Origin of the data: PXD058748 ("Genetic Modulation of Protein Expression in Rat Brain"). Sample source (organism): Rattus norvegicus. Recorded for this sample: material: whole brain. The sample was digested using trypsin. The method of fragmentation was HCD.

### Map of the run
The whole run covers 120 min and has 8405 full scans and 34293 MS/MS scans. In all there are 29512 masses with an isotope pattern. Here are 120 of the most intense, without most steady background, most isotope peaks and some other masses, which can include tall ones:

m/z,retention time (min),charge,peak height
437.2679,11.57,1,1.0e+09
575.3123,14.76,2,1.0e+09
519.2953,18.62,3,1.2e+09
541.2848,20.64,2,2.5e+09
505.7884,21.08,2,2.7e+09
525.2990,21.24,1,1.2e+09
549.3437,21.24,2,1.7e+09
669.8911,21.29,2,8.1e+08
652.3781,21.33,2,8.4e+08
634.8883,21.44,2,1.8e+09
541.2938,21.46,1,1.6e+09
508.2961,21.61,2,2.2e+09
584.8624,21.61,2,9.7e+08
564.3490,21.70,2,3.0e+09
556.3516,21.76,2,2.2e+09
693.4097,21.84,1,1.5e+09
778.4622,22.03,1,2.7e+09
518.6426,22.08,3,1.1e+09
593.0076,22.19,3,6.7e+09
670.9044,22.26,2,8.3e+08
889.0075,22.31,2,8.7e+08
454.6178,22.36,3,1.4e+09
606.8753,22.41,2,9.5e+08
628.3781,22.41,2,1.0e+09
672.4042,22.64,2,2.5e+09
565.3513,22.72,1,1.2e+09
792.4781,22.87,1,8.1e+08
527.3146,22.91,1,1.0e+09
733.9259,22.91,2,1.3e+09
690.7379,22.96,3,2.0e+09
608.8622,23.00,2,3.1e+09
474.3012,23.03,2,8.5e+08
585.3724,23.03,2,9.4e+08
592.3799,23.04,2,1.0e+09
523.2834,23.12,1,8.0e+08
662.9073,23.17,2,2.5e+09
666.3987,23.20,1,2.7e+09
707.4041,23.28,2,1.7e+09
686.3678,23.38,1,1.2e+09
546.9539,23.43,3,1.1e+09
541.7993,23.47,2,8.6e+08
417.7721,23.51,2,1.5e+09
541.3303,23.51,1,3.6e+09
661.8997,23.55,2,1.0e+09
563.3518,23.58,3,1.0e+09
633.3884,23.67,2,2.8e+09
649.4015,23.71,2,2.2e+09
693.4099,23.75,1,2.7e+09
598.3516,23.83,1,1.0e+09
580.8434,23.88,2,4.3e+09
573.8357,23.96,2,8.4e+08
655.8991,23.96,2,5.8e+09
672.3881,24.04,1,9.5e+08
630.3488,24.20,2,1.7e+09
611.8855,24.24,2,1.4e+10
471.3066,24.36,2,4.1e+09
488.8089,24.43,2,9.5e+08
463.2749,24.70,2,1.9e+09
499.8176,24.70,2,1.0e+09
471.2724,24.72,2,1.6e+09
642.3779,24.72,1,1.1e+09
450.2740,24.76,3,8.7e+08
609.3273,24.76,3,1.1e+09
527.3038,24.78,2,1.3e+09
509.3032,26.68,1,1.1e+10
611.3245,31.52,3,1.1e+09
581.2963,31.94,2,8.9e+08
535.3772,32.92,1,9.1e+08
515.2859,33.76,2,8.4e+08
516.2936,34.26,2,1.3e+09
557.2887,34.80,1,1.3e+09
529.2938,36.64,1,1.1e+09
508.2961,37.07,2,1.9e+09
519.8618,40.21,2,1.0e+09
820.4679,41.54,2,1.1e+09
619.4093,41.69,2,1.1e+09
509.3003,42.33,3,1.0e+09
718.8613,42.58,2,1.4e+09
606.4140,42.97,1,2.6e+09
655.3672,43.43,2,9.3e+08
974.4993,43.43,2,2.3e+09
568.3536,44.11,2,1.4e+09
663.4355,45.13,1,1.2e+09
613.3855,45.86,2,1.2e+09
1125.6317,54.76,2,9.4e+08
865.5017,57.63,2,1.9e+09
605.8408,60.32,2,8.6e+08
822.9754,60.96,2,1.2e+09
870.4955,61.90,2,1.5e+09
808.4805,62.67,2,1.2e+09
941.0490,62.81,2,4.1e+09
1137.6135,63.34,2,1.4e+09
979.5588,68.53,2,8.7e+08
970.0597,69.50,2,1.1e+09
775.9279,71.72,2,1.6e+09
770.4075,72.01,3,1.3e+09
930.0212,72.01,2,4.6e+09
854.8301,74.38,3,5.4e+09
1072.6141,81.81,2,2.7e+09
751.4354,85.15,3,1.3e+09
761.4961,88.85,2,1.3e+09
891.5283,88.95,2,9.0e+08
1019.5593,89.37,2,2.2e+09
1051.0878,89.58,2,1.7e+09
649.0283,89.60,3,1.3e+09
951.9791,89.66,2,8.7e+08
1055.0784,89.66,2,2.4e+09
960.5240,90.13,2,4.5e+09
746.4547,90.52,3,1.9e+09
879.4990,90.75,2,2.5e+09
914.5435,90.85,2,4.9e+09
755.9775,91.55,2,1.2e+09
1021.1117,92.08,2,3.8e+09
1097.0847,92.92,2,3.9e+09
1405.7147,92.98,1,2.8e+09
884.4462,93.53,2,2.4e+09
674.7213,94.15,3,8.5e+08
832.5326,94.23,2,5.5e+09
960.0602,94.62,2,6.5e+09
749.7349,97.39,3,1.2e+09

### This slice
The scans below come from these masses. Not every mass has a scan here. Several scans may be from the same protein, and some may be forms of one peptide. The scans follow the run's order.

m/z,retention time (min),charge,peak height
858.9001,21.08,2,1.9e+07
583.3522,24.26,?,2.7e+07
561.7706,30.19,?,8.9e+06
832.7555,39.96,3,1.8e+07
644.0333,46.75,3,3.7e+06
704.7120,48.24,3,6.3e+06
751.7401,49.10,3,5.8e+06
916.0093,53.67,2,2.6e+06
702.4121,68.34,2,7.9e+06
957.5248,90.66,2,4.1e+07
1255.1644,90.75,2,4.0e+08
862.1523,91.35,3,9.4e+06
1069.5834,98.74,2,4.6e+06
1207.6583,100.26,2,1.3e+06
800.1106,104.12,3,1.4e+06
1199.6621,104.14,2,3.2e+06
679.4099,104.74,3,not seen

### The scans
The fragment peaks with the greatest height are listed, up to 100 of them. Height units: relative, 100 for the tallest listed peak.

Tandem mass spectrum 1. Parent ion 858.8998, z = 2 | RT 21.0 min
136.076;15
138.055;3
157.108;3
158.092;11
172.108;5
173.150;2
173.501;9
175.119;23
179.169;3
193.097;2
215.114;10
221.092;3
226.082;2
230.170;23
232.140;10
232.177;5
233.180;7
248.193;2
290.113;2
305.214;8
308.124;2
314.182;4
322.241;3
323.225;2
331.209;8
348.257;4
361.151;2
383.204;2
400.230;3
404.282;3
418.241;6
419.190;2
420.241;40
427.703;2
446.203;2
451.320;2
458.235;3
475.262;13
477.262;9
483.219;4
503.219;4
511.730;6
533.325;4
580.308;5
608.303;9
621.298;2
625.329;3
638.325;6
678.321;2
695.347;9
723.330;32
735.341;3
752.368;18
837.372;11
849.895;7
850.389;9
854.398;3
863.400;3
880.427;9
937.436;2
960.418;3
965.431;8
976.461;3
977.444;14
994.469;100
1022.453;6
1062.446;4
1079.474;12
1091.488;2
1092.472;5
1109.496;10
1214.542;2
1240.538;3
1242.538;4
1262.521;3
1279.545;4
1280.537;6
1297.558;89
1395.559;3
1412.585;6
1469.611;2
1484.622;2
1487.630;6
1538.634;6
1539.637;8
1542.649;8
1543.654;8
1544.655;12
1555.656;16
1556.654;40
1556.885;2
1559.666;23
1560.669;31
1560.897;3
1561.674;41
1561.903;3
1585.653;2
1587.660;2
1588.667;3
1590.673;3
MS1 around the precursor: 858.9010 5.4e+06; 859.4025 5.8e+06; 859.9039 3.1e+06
First choice: (+304.21)-DGMDNQGGYGSVGR
Match confidence: near certain, 99%
From: Heterogeneous nuclear ribonucleoprotein H3 (Hnrnph3, D4ABK7)
Fragment assignments: y1 at 175.119, y2 at 232.140, y3 at 331.209, y4 at 418.241, y5 at 475.262, y6 at 638.325, y7 at 695.347, y8 at 752.368, y9 at 880.427, y10 at 994.469, y11 at 1109.496, y12 at 1240.538, y13 at 1297.558, b1 at 420.241, b2 at 477.262, b3 at 608.303, b4 at 723.330, b5 at 837.372, b6 at 965.431, b7 at 1022.453, b8 at 1079.474, b9 at 1242.538, y1-H2O at 157.108, y1-NH3 at 158.092, y2-NH3 at 215.114, y3-NH3 at 314.182, y4-H2O at 400.230, y5-NH3 at 458.235, y6-NH3 at 621.298, y7-NH3 at 678.321, y8-NH3 at 735.341, y9-NH3 at 863.400, y10-H2O at 976.461, y10-NH3 at 977.444, y11-H2O at 1091.488, y11-NH3 at 1092.472, y13-H2O at 1279.545, y13-NH3 at 1280.537, b8-NH3 at 1062.446, a3 at 580.308, a6 at 937.436, a9 at 1214.542, precursor-H2O²⁺ at 849.895, precursor-NH3²⁺ at 850.389, internal-GY-CO at 193.097, internal-GY at 221.092, internal-YGS-H2O at 290.113, internal-YGS at 308.124, immonium Y at 136.076, cleaved tag at 305.214

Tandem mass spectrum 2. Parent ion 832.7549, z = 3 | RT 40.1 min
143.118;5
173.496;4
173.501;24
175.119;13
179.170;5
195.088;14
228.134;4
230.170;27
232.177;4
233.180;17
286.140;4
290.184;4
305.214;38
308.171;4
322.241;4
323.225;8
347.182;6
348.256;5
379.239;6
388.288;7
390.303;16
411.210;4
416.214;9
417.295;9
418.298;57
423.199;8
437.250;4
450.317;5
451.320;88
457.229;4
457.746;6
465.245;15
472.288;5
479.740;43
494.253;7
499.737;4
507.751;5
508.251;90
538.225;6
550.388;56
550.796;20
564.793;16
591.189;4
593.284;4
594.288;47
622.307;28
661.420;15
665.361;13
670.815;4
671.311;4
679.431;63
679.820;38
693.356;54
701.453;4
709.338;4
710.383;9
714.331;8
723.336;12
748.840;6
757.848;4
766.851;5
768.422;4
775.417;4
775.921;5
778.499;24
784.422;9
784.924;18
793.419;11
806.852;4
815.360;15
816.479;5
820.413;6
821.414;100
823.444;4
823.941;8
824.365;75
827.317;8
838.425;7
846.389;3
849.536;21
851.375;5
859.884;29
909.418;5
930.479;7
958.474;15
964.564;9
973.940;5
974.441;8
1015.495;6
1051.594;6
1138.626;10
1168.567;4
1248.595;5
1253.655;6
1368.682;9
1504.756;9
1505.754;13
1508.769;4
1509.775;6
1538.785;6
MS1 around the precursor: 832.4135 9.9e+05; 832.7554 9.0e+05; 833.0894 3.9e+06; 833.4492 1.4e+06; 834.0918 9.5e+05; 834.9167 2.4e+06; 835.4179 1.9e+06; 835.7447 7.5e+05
First choice: (+304.21)-C(+57.02)EVQHGIDDSSDAVEVK(+304.21)
Match confidence: near certain, 99%
From: Brevican core protein (Bcan, P55068)
Fragment assignments: y1 at 451.320, y2 at 550.388, y3 at 679.431, y4 at 778.499, y5 at 849.536, y6 at 964.564, y7 at 1051.594, y8 at 1138.626, y9 at 1253.655, y10 at 1368.682, y12 at 1538.785, y13²⁺ at 838.425, b1 at 465.245, b2 at 594.288, b3 at 693.356, b4 at 821.414, b5 at 958.474, b5²⁺ at 479.740, b6 at 1015.495, b6²⁺ at 508.251, b7²⁺ at 564.793, b8²⁺ at 622.307, b9²⁺ at 679.820, b10²⁺ at 723.336, b11²⁺ at 766.851, b12²⁺ at 824.365, b13²⁺ at 859.884, b14²⁺ at 909.418, b15²⁺ at 973.940, y3-H2O at 661.420, b6-NH3²⁺ at 499.737, b9-H2O²⁺ at 670.815, b9-NH3²⁺ at 671.311, b10-H2O²⁺ at 714.331, b11-H2O²⁺ at 757.848, b12-H2O²⁺ at 815.360, b13-NH3²⁺ at 851.375, a1 at 437.250, a3 at 665.361, a4 at 793.419, a5 at 930.479, internal-HG at 195.088, internal-VQ at 228.134, internal-GID at 286.140, internal-HGI at 308.171, internal-HGID at 423.199, cleaved tag at 305.214, b15²⁺ isotope at 974.441

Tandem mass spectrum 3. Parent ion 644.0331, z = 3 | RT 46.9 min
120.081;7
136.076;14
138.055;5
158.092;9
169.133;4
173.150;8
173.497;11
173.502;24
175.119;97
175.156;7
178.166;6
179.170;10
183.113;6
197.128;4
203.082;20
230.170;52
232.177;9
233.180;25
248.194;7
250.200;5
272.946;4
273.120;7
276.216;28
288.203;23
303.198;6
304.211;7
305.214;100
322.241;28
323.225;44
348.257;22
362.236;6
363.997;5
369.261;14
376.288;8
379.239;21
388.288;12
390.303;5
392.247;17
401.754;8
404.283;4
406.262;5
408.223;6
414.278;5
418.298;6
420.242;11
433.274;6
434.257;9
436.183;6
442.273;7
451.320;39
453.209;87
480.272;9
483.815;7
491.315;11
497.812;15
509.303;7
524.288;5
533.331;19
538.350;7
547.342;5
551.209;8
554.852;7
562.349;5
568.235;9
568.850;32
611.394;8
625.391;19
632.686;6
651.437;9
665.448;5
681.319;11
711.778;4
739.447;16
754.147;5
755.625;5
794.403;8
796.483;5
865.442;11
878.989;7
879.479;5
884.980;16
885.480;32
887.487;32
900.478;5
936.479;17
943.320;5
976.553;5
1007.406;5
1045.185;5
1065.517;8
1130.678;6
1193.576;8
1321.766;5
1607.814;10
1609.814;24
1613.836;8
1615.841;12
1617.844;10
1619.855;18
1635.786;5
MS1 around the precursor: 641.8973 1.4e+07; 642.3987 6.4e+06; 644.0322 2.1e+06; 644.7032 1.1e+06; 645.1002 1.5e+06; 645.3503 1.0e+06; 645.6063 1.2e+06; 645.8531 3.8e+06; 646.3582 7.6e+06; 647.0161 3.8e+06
First choice: (+304.21)-K(+304.21)QEAAILDYDR
Match confidence: near certain, 99%
From: Laminin subunit gamma-1 (Lamc1, F1MAA7)
Fragment assignments: y1 at 175.119, y3 at 453.209, y4 at 568.235, y5 at 681.319, y6 at 794.403, y7 at 865.442, y8 at 936.479, y9 at 1065.517, y10 at 1193.576, b1²⁺ at 369.261, b3²⁺ at 497.812, b4²⁺ at 533.331, b5²⁺ at 568.850, b6²⁺ at 625.391, b8²⁺ at 739.447, y1-NH3 at 158.092, y2-NH3 at 273.120, y3-NH3 at 436.183, y4-NH3 at 551.209, immonium Y at 136.076, cleaved tag at 305.214

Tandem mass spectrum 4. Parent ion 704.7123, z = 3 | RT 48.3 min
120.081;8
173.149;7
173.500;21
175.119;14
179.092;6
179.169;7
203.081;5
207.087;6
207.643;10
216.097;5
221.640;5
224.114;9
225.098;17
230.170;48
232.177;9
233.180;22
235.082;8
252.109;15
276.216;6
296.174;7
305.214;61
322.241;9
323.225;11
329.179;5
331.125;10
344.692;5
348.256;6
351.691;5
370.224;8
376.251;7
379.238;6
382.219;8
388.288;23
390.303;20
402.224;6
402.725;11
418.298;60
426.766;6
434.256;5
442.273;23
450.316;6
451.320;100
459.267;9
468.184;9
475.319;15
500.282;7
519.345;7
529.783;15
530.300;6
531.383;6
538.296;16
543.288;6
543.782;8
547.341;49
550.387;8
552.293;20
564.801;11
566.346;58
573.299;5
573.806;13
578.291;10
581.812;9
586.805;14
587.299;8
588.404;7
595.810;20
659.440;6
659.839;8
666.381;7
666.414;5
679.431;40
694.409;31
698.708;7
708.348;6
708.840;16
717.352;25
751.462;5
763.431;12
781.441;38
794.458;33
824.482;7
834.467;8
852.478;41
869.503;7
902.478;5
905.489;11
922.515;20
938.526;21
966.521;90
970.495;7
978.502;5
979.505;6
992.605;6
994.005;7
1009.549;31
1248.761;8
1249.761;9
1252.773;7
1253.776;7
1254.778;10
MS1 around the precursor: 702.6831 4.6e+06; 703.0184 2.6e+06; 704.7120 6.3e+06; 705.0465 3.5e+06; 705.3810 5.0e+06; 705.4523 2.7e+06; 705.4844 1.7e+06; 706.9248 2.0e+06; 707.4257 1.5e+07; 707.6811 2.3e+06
First choice: (+304.21)-LEFSANHSQDLDK(+304.21)
Match confidence: near certain, 99%
From: NIF3-like protein 1 (Nif3l1, Q4V7D6)
Fragment assignments: y1 at 451.320, y2 at 566.346, y3 at 679.431, y4 at 794.458, y5 at 922.515, y6 at 1009.549, y7²⁺ at 573.806, b1 at 418.298, b2 at 547.341, b3 at 694.409, b4 at 781.441, b5 at 852.478, b6 at 966.521, b7²⁺ at 552.293, b8²⁺ at 595.810, b9²⁺ at 659.839, b10²⁺ at 717.352, y5-NH3 at 905.489, y7-H2O²⁺ at 564.801, b4-H2O at 763.431, b5-H2O at 834.467, b7-H2O²⁺ at 543.288, b7-NH3²⁺ at 543.782, b8-H2O²⁺ at 586.805, b8-NH3²⁺ at 587.299, b10-H2O²⁺ at 708.348, b10-NH3²⁺ at 708.840, a1 at 390.303, a2 at 519.345, a3 at 666.414, a5 at 824.482, a6 at 938.526, precursor-H2O³⁺ at 698.708, internal-HS-H2O at 207.087, internal-SQ at 216.097, internal-NH-CO at 224.114, internal-HS at 225.098, internal-NH at 252.109, internal-SQD at 331.125, internal-HSQD at 468.184, immonium F at 120.081, cleaved tag at 305.214

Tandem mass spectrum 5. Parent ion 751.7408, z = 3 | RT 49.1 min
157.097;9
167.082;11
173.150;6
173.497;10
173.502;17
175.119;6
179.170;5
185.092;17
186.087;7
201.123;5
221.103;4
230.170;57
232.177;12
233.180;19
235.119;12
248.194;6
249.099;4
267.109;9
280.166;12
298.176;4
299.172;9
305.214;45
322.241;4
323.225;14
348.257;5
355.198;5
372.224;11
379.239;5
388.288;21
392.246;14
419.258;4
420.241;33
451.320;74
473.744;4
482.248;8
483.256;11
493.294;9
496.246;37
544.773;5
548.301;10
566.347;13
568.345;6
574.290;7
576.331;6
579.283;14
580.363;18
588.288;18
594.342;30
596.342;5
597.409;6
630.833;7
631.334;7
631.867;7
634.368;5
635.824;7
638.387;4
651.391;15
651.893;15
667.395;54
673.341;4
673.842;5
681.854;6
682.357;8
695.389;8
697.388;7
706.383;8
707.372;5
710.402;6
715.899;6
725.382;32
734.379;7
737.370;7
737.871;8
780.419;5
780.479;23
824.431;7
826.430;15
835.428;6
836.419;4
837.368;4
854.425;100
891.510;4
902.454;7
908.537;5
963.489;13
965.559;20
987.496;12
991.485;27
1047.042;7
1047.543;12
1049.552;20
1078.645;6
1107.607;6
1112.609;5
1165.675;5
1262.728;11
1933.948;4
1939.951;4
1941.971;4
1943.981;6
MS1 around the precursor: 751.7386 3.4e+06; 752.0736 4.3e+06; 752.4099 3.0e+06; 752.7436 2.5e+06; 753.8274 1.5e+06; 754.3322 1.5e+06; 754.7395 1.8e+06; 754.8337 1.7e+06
First choice: (+304.21)-STTMEHPSLGQLSEK(+304.21)
Match confidence: near certain, 99%
From: Integrin beta (Itgb8, A0ABK0L719)
Fragment assignments: y1 at 451.320, y2 at 580.363, y3 at 667.395, y4 at 780.479, y5 at 908.537, y6 at 965.559, y7 at 1078.645, y8 at 1165.675, y9 at 1262.728, y9²⁺ at 631.867, b1 at 392.246, b2 at 493.294, b3 at 594.342, b4 at 725.382, b5 at 854.425, b6 at 991.485, b6²⁺ at 496.246, b7²⁺ at 544.773, b8²⁺ at 588.288, b10²⁺ at 673.341, b11²⁺ at 737.370, y5-NH3 at 891.510, b3-H2O at 576.331, b4-H2O at 707.372, b5-H2O at 836.419, b8-H2O²⁺ at 579.283, b9-H2O²⁺ at 635.824, a3 at 566.347, a4 at 697.388, a5 at 826.430, a6 at 963.489, internal-PS-CO at 157.097, internal-PS-H2O at 167.082, internal-PS at 185.092, internal-GQ at 186.087, internal-SL at 201.123, internal-HP at 235.119, internal-EH-H2O at 249.099, internal-EH at 267.109, internal-PSL-H2O at 280.166, internal-PSL at 298.176, internal-LGQ at 299.172, internal-PSLG at 355.198, internal-PSLGQ at 483.256, internal-PSLGQL at 596.342, cleaved tag at 305.214, b10²⁺ isotope at 673.842, b11²⁺ isotope at 737.871

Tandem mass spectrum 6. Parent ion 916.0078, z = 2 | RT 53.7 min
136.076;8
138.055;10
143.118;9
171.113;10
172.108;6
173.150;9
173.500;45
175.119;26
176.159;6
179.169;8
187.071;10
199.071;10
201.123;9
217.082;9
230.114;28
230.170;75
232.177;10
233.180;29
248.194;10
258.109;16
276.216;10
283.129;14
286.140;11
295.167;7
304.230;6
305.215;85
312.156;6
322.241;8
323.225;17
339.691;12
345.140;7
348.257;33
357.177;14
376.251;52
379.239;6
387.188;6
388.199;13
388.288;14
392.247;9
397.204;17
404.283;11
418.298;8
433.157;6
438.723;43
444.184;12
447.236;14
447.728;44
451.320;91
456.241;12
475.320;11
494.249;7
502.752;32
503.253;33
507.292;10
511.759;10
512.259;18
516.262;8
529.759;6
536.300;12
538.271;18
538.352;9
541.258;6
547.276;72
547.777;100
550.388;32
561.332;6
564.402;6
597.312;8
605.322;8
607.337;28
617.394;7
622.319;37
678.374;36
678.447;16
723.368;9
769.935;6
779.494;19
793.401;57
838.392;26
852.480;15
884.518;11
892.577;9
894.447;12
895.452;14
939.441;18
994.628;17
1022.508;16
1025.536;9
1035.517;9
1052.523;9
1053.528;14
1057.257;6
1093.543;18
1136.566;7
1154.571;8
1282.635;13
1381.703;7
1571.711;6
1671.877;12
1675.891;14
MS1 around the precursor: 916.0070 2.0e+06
First choice: (+304.21)-AMDTDTLTQVK(+304.21)
Match confidence: near certain, 99%
From: Plexin-D1 (Plxnd1, D4AA77)
Fragment assignments: y1 at 451.320, y2 at 550.388, y3 at 678.447, y4 at 779.494, y5 at 892.577, b1 at 376.251, b2 at 507.292, b3 at 622.319, b4 at 723.368, b5 at 838.392, b6 at 939.441, b7 at 1052.523, a1 at 348.257, cleaved tag at 305.215

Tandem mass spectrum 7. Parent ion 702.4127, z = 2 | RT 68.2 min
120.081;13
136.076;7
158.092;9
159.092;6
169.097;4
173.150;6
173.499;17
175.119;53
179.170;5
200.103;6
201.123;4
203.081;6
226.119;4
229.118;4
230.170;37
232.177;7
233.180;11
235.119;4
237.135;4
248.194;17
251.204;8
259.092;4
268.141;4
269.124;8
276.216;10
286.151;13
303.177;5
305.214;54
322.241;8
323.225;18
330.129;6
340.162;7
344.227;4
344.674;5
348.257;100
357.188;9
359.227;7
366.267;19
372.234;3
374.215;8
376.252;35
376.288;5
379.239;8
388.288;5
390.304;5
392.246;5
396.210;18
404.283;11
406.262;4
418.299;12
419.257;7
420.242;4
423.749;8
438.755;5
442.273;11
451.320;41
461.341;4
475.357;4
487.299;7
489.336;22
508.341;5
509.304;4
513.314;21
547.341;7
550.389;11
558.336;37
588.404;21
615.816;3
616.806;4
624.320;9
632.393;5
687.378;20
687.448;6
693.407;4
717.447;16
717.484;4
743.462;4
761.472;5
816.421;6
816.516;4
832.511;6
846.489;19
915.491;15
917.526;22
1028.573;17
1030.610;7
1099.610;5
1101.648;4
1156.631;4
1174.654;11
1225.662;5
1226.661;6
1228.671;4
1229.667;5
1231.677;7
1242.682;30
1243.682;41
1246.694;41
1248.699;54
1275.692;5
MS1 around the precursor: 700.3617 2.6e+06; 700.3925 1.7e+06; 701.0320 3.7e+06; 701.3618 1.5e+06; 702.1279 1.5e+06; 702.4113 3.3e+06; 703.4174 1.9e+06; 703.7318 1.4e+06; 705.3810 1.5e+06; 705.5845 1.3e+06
First choice: (+304.21)-ALVEEALAQR
Match confidence: near certain, 99%
From: MYG1 exonuclease (Myg1, Q641W2)
Fragment assignments: y1 at 175.119, y2 at 303.177, y3 at 374.215, y4 at 487.299, y5 at 558.336, y6 at 687.378, y7 at 816.421, y8 at 915.491, y9 at 1028.573, b1 at 376.252, b2 at 489.336, b3 at 588.404, b4 at 717.447, b5 at 846.489, b6 at 917.526, b7 at 1030.610, b8 at 1101.648, y1-NH3 at 158.092, y2-NH3 at 286.151, y3-NH3 at 357.188, a1 at 348.257, a2 at 461.341, precursor-H2O²⁺ at 693.407, internal-EEA at 330.129, cleaved tag at 305.214

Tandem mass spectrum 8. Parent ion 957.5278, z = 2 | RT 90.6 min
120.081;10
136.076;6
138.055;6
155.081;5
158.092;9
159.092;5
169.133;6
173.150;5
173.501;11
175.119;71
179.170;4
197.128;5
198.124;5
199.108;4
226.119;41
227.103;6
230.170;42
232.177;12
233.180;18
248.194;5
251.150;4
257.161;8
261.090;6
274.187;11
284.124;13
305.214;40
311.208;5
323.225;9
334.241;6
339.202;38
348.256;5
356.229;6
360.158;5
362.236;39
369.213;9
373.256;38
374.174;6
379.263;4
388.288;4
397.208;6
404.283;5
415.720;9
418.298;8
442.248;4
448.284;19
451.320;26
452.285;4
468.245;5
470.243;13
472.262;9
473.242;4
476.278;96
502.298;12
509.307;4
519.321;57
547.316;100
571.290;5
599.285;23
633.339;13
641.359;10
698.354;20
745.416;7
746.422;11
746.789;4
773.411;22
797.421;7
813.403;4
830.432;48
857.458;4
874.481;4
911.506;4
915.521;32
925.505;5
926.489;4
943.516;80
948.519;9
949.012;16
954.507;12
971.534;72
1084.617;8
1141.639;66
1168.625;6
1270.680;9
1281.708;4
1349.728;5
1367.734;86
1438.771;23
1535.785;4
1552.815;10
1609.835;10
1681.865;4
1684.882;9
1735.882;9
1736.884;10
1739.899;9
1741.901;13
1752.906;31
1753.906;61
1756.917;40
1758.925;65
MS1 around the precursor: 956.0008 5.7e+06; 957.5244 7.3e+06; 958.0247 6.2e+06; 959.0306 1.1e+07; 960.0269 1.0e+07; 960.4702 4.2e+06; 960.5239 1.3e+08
First choice: (+304.21)-GNAPEGLPQLMEVVR
Match confidence: near certain, 99%
From: CCR4-NOT transcription complex, subunit 1 (Cnot1, G3V7M0)
Fragment assignments: y1 at 175.119, y2 at 274.187, y3 at 373.256, y4 at 502.298, y5 at 633.339, y6 at 746.422, y7 at 874.481, y8 at 971.534, y9 at 1084.617, y10 at 1141.639, y11 at 1270.680, y12 at 1367.734, y13 at 1438.771, y14 at 1552.815, b1 at 362.236, b2 at 476.278, b3 at 547.316, b5 at 773.411, b6 at 830.432, b7 at 943.516, b9 at 1168.625, b10 at 1281.708, y1-NH3 at 158.092, y2-NH3 at 257.161, y3-NH3 at 356.229, y7-NH3 at 857.458, y8-NH3 at 954.507, y12-H2O at 1349.728, y14-NH3 at 1535.785, b6-NH3 at 813.403, b7-H2O at 925.505, b7-NH3 at 926.489, a1 at 334.241, a2 at 448.284, a3 at 519.321, a5 at 745.416, a7 at 915.521, precursor-H2O²⁺ at 948.519, precursor-NH3²⁺ at 949.012, internal-PQ-CO at 198.124, internal-PE-CO at 199.108, internal-PQ at 226.119, internal-PE at 227.103, internal-ME at 261.090, internal-PEG at 284.124, internal-LPQ at 339.202, internal-MEV at 360.158, internal-LME at 374.174, internal-PEGL at 397.208, internal-LPQL at 452.285, internal-PQLM at 470.243, internal-LMEV at 473.242, internal-PQLME at 599.285, internal-PQLMEV at 698.354, cleaved tag at 305.214

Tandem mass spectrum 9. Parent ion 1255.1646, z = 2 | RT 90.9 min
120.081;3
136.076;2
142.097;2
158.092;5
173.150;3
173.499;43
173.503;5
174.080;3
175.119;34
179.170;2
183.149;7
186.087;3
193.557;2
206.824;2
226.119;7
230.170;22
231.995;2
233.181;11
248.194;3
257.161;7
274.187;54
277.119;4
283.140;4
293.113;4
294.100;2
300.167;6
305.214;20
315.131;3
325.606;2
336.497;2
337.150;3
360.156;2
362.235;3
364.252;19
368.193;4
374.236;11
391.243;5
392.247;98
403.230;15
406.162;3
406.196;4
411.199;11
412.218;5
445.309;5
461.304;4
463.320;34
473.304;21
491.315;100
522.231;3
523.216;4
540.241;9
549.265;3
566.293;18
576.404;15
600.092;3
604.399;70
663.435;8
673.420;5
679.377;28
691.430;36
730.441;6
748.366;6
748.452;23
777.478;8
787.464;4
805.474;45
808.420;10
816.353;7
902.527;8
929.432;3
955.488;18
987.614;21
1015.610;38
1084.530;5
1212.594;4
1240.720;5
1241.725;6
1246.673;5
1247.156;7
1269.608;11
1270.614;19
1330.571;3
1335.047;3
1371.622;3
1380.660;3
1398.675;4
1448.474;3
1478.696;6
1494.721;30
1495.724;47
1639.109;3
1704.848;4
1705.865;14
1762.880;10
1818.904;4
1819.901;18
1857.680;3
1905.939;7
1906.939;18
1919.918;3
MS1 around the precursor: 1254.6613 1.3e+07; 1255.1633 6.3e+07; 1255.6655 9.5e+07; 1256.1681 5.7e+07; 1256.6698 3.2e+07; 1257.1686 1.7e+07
First choice: (+304.21)-SVLSGGPLPQGQEFELYEVR
Match confidence: near certain, 99%
From: Carbonic anhydrase-related protein (Ca8, Q5PPN4)
Fragment assignments: y1 at 175.119, y2 at 274.187, y3 at 403.230, y4 at 566.293, y5 at 679.377, y6 at 808.420, y7 at 955.488, y8 at 1084.530, y9 at 1212.594, y10 at 1269.608, y12 at 1494.721, y14 at 1704.848, y16 at 1818.904, y17 at 1905.939, b1 at 392.247, b2 at 491.315, b3 at 604.399, b4 at 691.430, b5 at 748.452, b6 at 805.474, b7 at 902.527, b8 at 1015.610, b10 at 1240.720, y1-NH3 at 158.092, y2-NH3 at 257.161, y4-NH3 at 549.265, b2-H2O at 473.304, b4-H2O at 673.420, b5-H2O at 730.441, b6-H2O at 787.464, a1 at 364.252, a2 at 463.320, a3 at 576.404, a4 at 663.435, a6 at 777.478, a8 at 987.614, internal-QG at 186.087, internal-PQ at 226.119, internal-EF at 277.119, internal-PQG at 283.140, internal-YE at 293.113, internal-GQE at 315.131, internal-EFE at 406.162, internal-ELY at 406.196, internal-PQGQ at 411.199, internal-PQGQE at 540.241, immonium F at 120.081, immonium Y at 136.076, cleaved tag at 305.214, b10 isotope at 1241.725, y12 isotope at 1495.724

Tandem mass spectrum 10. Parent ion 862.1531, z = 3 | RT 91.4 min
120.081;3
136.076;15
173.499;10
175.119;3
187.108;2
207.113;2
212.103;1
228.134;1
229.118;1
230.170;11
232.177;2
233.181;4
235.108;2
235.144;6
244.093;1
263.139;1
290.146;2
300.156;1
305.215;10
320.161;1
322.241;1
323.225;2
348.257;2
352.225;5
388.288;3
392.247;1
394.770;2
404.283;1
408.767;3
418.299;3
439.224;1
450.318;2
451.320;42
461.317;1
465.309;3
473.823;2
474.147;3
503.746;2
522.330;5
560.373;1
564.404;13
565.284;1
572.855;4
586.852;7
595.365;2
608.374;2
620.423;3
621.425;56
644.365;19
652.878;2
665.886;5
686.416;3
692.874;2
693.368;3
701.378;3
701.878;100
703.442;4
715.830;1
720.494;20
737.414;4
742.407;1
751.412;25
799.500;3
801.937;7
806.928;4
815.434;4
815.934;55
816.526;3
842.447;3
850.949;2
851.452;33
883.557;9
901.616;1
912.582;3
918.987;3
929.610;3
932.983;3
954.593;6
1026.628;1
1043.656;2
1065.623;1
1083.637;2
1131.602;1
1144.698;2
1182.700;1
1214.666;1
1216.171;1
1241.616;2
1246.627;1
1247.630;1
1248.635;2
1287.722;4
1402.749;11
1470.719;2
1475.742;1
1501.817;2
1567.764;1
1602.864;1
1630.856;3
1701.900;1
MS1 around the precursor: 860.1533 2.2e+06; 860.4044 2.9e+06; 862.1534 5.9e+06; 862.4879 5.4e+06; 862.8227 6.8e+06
First choice: (+304.21)-RLEIINEDDVEAYVGLK(+304.21)
Match confidence: near certain, 99%
From: BDNF/NT-3 growth factors receptor (Ntrk2, Q63604)
Fragment assignments: y1 at 451.320, y2 at 564.404, y3 at 621.425, y4 at 720.494, y5 at 883.557, y6 at 954.593, y7 at 1083.637, y8 at 1182.700, b1 at 461.317, b3 at 703.442, b3²⁺ at 352.225, b4 at 816.526, b4²⁺ at 408.767, b5 at 929.610, b5²⁺ at 465.309, b6 at 1043.656, b6²⁺ at 522.330, b7²⁺ at 586.852, b8 at 1287.722, b8²⁺ at 644.365, b9 at 1402.749, b9²⁺ at 701.878, b10 at 1501.817, b10²⁺ at 751.412, b11 at 1630.856, b11²⁺ at 815.934, b12 at 1701.900, b12²⁺ at 851.452, b13²⁺ at 932.983, y7-H2O at 1065.623, b3-NH3 at 686.416, b4-NH3 at 799.500, b5-NH3 at 912.582, b6-NH3 at 1026.628, b9-H2O²⁺ at 692.874, b9-NH3²⁺ at 693.368, b10-H2O²⁺ at 742.407, b11-H2O²⁺ at 806.928, b12-H2O²⁺ at 842.447, a5 at 901.616, a11 at 1602.864, internal-AY-CO at 207.113, internal-IN at 228.134, internal-VE at 229.118, internal-AY at 235.108, internal-YV-CO at 235.144, internal-NE at 244.093, internal-YV at 263.139, internal-VEA at 300.156, internal-YVG at 320.161, internal-NEDD at 474.147, immonium Y at 136.076, cleaved tag at 305.215

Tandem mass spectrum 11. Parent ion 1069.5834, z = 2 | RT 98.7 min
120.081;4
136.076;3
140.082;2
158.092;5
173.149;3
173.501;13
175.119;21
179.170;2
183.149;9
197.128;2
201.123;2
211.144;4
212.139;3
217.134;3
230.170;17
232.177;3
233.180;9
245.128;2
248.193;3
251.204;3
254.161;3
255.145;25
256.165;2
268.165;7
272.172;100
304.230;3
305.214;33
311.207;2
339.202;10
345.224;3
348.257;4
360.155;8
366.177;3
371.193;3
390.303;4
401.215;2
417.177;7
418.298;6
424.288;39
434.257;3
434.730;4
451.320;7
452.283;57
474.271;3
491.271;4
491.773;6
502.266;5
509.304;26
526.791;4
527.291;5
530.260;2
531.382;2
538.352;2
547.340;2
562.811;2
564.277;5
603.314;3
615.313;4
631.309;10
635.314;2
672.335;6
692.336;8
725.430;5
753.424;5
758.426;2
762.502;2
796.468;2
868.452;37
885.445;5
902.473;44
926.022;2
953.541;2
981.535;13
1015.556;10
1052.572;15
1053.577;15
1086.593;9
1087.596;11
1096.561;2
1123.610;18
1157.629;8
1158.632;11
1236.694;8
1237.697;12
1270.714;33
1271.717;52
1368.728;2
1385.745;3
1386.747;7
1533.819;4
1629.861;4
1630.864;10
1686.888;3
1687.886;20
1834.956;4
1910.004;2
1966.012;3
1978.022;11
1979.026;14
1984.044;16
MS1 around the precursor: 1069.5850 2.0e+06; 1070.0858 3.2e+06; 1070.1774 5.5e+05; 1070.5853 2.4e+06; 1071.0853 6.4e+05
First choice: (+304.21)-FGPFDLAAIPIGAYEPR
Match confidence: near certain, 99%
From: N-acyl-phosphatidylethanolamine-hydrolyzing phospholipase D (Napepld, Q769K2)
Fragment assignments: y1 at 175.119, y2 at 272.172, y3 at 401.215, y4 at 564.277, y5 at 635.314, y6 at 692.336, y8 at 902.473, y9 at 1015.556, y10 at 1086.593, y11 at 1157.629, y12 at 1270.714, y13 at 1385.745, y15 at 1629.861, y16 at 1686.888, b1 at 452.283, b2 at 509.304, b4 at 753.424, b5 at 868.452, b6 at 981.535, b7 at 1052.572, b8 at 1123.610, b9 at 1236.694, y1-NH3 at 158.092, y2-H2O at 254.161, y2-NH3 at 255.145, y8-NH3 at 885.445, a1 at 424.288, a4 at 725.430, a6 at 953.541, internal-IP-CO at 183.149, internal-IP at 211.144, internal-PF-CO at 217.134, internal-PF at 245.128, internal-LAA at 256.165, internal-PIG at 268.165, internal-PIGA at 339.202, internal-PFD at 360.155, internal-DLAA at 371.193, internal-GPFD at 417.177, internal-PIGAY at 502.266, internal-PFDLAA at 615.313, internal-PIGAYE at 631.309, immonium F at 120.081, immonium Y at 136.076, cleaved tag at 305.214, b7 isotope at 1053.577, y10 isotope at 1087.596, y11 isotope at 1158.632, b9 isotope at 1237.697, y12 isotope at 1271.717

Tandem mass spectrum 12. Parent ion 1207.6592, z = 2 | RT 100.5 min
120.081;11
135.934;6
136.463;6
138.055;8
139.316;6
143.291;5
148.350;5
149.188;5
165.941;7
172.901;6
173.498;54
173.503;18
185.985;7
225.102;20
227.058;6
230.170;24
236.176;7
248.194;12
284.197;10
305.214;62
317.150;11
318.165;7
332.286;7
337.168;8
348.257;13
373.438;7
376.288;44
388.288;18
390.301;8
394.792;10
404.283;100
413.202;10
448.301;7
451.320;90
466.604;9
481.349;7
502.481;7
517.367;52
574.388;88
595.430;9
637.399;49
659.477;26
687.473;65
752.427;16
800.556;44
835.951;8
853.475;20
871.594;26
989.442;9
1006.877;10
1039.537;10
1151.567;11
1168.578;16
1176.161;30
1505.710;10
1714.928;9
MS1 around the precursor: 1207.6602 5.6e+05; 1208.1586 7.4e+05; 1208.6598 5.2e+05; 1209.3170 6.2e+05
First choice: (+304.21)-VLGILAM(+15.99)IDEGETDWK(+304.21)
Match confidence: near certain, 99%
From: inorganic diphosphatase (Ppa1, Q499R7)
Fragment assignments: y1 at 451.320, y2 at 637.399, y3 at 752.427, y4 at 853.475, y6 at 1039.537, y7 at 1168.578, b1 at 404.283, b2 at 517.367, b3 at 574.388, b4 at 687.473, b5 at 800.556, b6 at 871.594, a1 at 376.288, a4 at 659.477, internal-LGI at 284.197, cleaved tag at 305.214

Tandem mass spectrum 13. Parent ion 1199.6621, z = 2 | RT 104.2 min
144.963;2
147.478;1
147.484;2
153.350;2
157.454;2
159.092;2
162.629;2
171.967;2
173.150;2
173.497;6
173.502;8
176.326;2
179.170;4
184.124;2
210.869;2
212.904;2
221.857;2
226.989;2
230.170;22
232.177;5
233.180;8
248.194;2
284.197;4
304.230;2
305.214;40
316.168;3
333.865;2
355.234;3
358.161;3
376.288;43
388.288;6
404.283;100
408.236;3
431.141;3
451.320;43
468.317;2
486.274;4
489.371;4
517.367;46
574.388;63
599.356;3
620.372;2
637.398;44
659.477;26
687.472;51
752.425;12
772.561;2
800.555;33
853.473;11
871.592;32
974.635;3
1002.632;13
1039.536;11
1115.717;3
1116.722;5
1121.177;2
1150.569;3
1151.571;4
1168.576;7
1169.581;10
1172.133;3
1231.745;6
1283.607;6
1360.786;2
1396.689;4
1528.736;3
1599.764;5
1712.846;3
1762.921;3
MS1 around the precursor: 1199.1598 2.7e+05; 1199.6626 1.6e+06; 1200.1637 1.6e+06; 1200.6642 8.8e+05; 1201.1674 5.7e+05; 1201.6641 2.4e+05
Against scan 12, the neutral mass is about 15.99 Da lighter. Shared peaks include that scan's b5, b6, y1, y2, y3, y4, y6 and y7.
First choice: (+304.21)-VLGILAMIDEGETDWK(+304.21)
Match confidence: near certain, 99%
From: inorganic diphosphatase (Ppa1, Q499R7)
Fragment assignments: y1 at 451.320, y2 at 637.398, y3 at 752.425, y4 at 853.473, y6 at 1039.536, y7 at 1168.576, y8 at 1283.607, y9 at 1396.689, b1 at 404.283, b2 at 517.367, b3 at 574.388, b4 at 687.472, b5 at 800.555, b6 at 871.592, b7 at 1002.632, b8 at 1115.717, y2-NH3 at 620.372, y7-H2O at 1150.569, a1 at 376.288, a2 at 489.371, a4 at 659.477, a5 at 772.561, a7 at 974.635, internal-LGI at 284.197, internal-LAM at 316.168, internal-GILA at 355.234, internal-IDE at 358.161, internal-DEGE at 431.141, immonium W at 159.092, cleaved tag at 305.214, b8 isotope at 1116.722, y7-H2O isotope at 1151.571

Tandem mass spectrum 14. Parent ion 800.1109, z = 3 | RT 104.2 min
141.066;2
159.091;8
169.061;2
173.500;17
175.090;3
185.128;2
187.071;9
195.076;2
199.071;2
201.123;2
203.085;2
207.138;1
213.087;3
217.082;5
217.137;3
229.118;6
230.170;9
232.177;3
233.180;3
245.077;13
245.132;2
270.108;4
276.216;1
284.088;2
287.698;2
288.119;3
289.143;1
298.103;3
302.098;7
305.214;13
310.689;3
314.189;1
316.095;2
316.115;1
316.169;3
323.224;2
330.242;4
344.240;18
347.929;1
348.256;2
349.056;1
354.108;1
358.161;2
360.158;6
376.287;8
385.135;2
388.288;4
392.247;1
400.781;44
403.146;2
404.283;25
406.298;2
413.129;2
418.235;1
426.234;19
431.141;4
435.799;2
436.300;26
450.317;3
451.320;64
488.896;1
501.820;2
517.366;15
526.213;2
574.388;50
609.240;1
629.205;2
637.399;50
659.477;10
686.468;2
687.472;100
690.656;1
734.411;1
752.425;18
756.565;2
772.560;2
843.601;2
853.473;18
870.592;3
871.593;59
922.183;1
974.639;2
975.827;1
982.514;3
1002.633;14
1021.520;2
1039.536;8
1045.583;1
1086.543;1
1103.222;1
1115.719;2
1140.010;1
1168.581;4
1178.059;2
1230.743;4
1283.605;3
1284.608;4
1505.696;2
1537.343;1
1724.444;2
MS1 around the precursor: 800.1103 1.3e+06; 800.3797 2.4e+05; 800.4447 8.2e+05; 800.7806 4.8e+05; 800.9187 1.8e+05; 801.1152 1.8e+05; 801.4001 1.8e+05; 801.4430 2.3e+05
The same neutral mass as scan 13, in a different charge state and at about the same time. Recurring here: scan 13's b8, y1, y2, y3, y4, y6, y7 and y8.
First choice: (+304.21)-VLGILAMIDEGETDWK(+304.21)
Match confidence: near certain, 99%
From: inorganic diphosphatase (Ppa1, Q499R7)
Fragment assignments: y1 at 451.320, y2 at 637.399, y3 at 752.425, y4 at 853.473, y5 at 982.514, y6 at 1039.536, y7 at 1168.581, y8 at 1283.605, b1 at 404.283, b2 at 517.366, b3 at 574.388, b4 at 687.472, b6 at 871.593, b7 at 1002.633, b8 at 1115.719, b9 at 1230.743, y2-NH3²⁺ at 310.689, y3-H2O at 734.411, y4-H2O²⁺ at 418.235, y6-H2O at 1021.520, a1 at 376.287, a4 at 659.477, a6 at 843.601, a7 at 974.639, internal-EG-H2O at 169.061, internal-AM-CO at 175.090, internal-LA at 185.128, internal-EG at 187.071, internal-TD-H2O at 199.071, internal-ID-CO at 201.123, internal-AM at 203.085, internal-TD at 217.082, internal-MI-CO at 217.137, internal-ID at 229.118, internal-DE at 245.077, internal-MI at 245.132, internal-GET-H2O at 270.108, internal-DEG-H2O at 284.088, internal-GET at 288.119, internal-EGE-H2O at 298.103, internal-DEG at 302.098, internal-EGE at 316.115, internal-LAM at 316.169, internal-IDE at 358.161, internal-MID at 360.158, internal-GETD at 403.146, internal-DEGE at 431.141, immonium W at 159.091, cleaved tag at 305.214, y8 isotope at 1284.608

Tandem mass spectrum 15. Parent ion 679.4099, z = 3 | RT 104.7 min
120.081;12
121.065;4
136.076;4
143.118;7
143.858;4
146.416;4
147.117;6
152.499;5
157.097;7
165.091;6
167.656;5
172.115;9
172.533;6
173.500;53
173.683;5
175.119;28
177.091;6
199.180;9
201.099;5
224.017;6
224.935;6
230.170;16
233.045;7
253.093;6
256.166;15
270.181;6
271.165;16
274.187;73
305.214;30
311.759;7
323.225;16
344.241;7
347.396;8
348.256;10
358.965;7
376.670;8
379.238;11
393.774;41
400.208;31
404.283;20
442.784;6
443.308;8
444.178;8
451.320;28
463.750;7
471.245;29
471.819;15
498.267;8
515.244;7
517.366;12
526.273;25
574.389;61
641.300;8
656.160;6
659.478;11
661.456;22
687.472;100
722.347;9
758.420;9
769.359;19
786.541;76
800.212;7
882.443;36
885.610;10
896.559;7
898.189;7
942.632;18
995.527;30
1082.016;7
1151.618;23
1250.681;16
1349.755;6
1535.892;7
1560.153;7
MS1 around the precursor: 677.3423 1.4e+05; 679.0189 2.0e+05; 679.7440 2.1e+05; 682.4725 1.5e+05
First choice: (+304.21)-VLGIVVGVLLQDHDVR
Match confidence: near certain, 99%
From: CCR4-NOT transcription complex, subunit 1 (Cnot1, G3V7M0)
Fragment assignments: y1 at 175.119, y2 at 274.187, y4 at 526.273, y5 at 641.300, y6 at 769.359, y7 at 882.443, y8 at 995.527, y8²⁺ at 498.267, y10 at 1151.618, y11 at 1250.681, y12 at 1349.755, b1 at 404.283, b2 at 517.366, b3 at 574.389, b4 at 687.472, b5 at 786.541, b6 at 885.610, b7 at 942.632, y6-NH3²⁺ at 376.670, a4 at 659.478, internal-VG at 157.097, internal-DH at 253.093, internal-VVG at 256.166, internal-GIV at 270.181, cleaved tag at 305.214

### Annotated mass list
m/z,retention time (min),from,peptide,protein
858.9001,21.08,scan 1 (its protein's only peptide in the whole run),(+304.21)-DGMDNQGGYGSVGR,Hnrnph3 (rests on one peptide)
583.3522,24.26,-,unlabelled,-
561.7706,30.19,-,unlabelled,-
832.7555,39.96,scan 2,(+304.21)-C(+57.02)EVQHGIDDSSDAVEVK(+304.21),Bcan
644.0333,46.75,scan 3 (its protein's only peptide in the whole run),(+304.21)-K(+304.21)QEAAILDYDR,Lamc1 (rests on one peptide)
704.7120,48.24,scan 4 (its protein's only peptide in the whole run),(+304.21)-LEFSANHSQDLDK(+304.21),Nif3l1 (rests on one peptide)
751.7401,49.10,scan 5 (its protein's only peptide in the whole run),(+304.21)-STTMEHPSLGQLSEK(+304.21),Itgb8 (rests on one peptide)
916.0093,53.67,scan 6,(+304.21)-AMDTDTLTQVK(+304.21),Plxnd1
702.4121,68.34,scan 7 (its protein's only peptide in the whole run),(+304.21)-ALVEEALAQR,Myg1 (rests on one peptide)
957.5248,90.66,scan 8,(+304.21)-GNAPEGLPQLMEVVR,Cnot1
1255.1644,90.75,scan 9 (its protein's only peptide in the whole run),(+304.21)-SVLSGGPLPQGQEFELYEVR,Ca8 (rests on one peptide)
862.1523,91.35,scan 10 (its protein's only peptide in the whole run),(+304.21)-RLEIINEDDVEAYVGLK(+304.21),Ntrk2 (rests on one peptide)
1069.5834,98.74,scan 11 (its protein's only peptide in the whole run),(+304.21)-FGPFDLAAIPIGAYEPR,Napepld (rests on one peptide)
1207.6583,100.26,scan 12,(+304.21)-VLGILAM(+15.99)IDEGETDWK(+304.21),Ppa1
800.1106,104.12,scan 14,(+304.21)-VLGILAMIDEGETDWK(+304.21),Ppa1
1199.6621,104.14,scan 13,(+304.21)-VLGILAMIDEGETDWK(+304.21),Ppa1
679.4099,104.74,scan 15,(+304.21)-VLGIVVGVLLQDHDVR,Cnot1

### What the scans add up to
- Scans 8 and 15: 2 peptides of CCR4-NOT transcription complex, subunit 1 (Cnot1, G3V7M0). These scans cover residues 1800-1814 and 1966-1981 of its 2376 residues.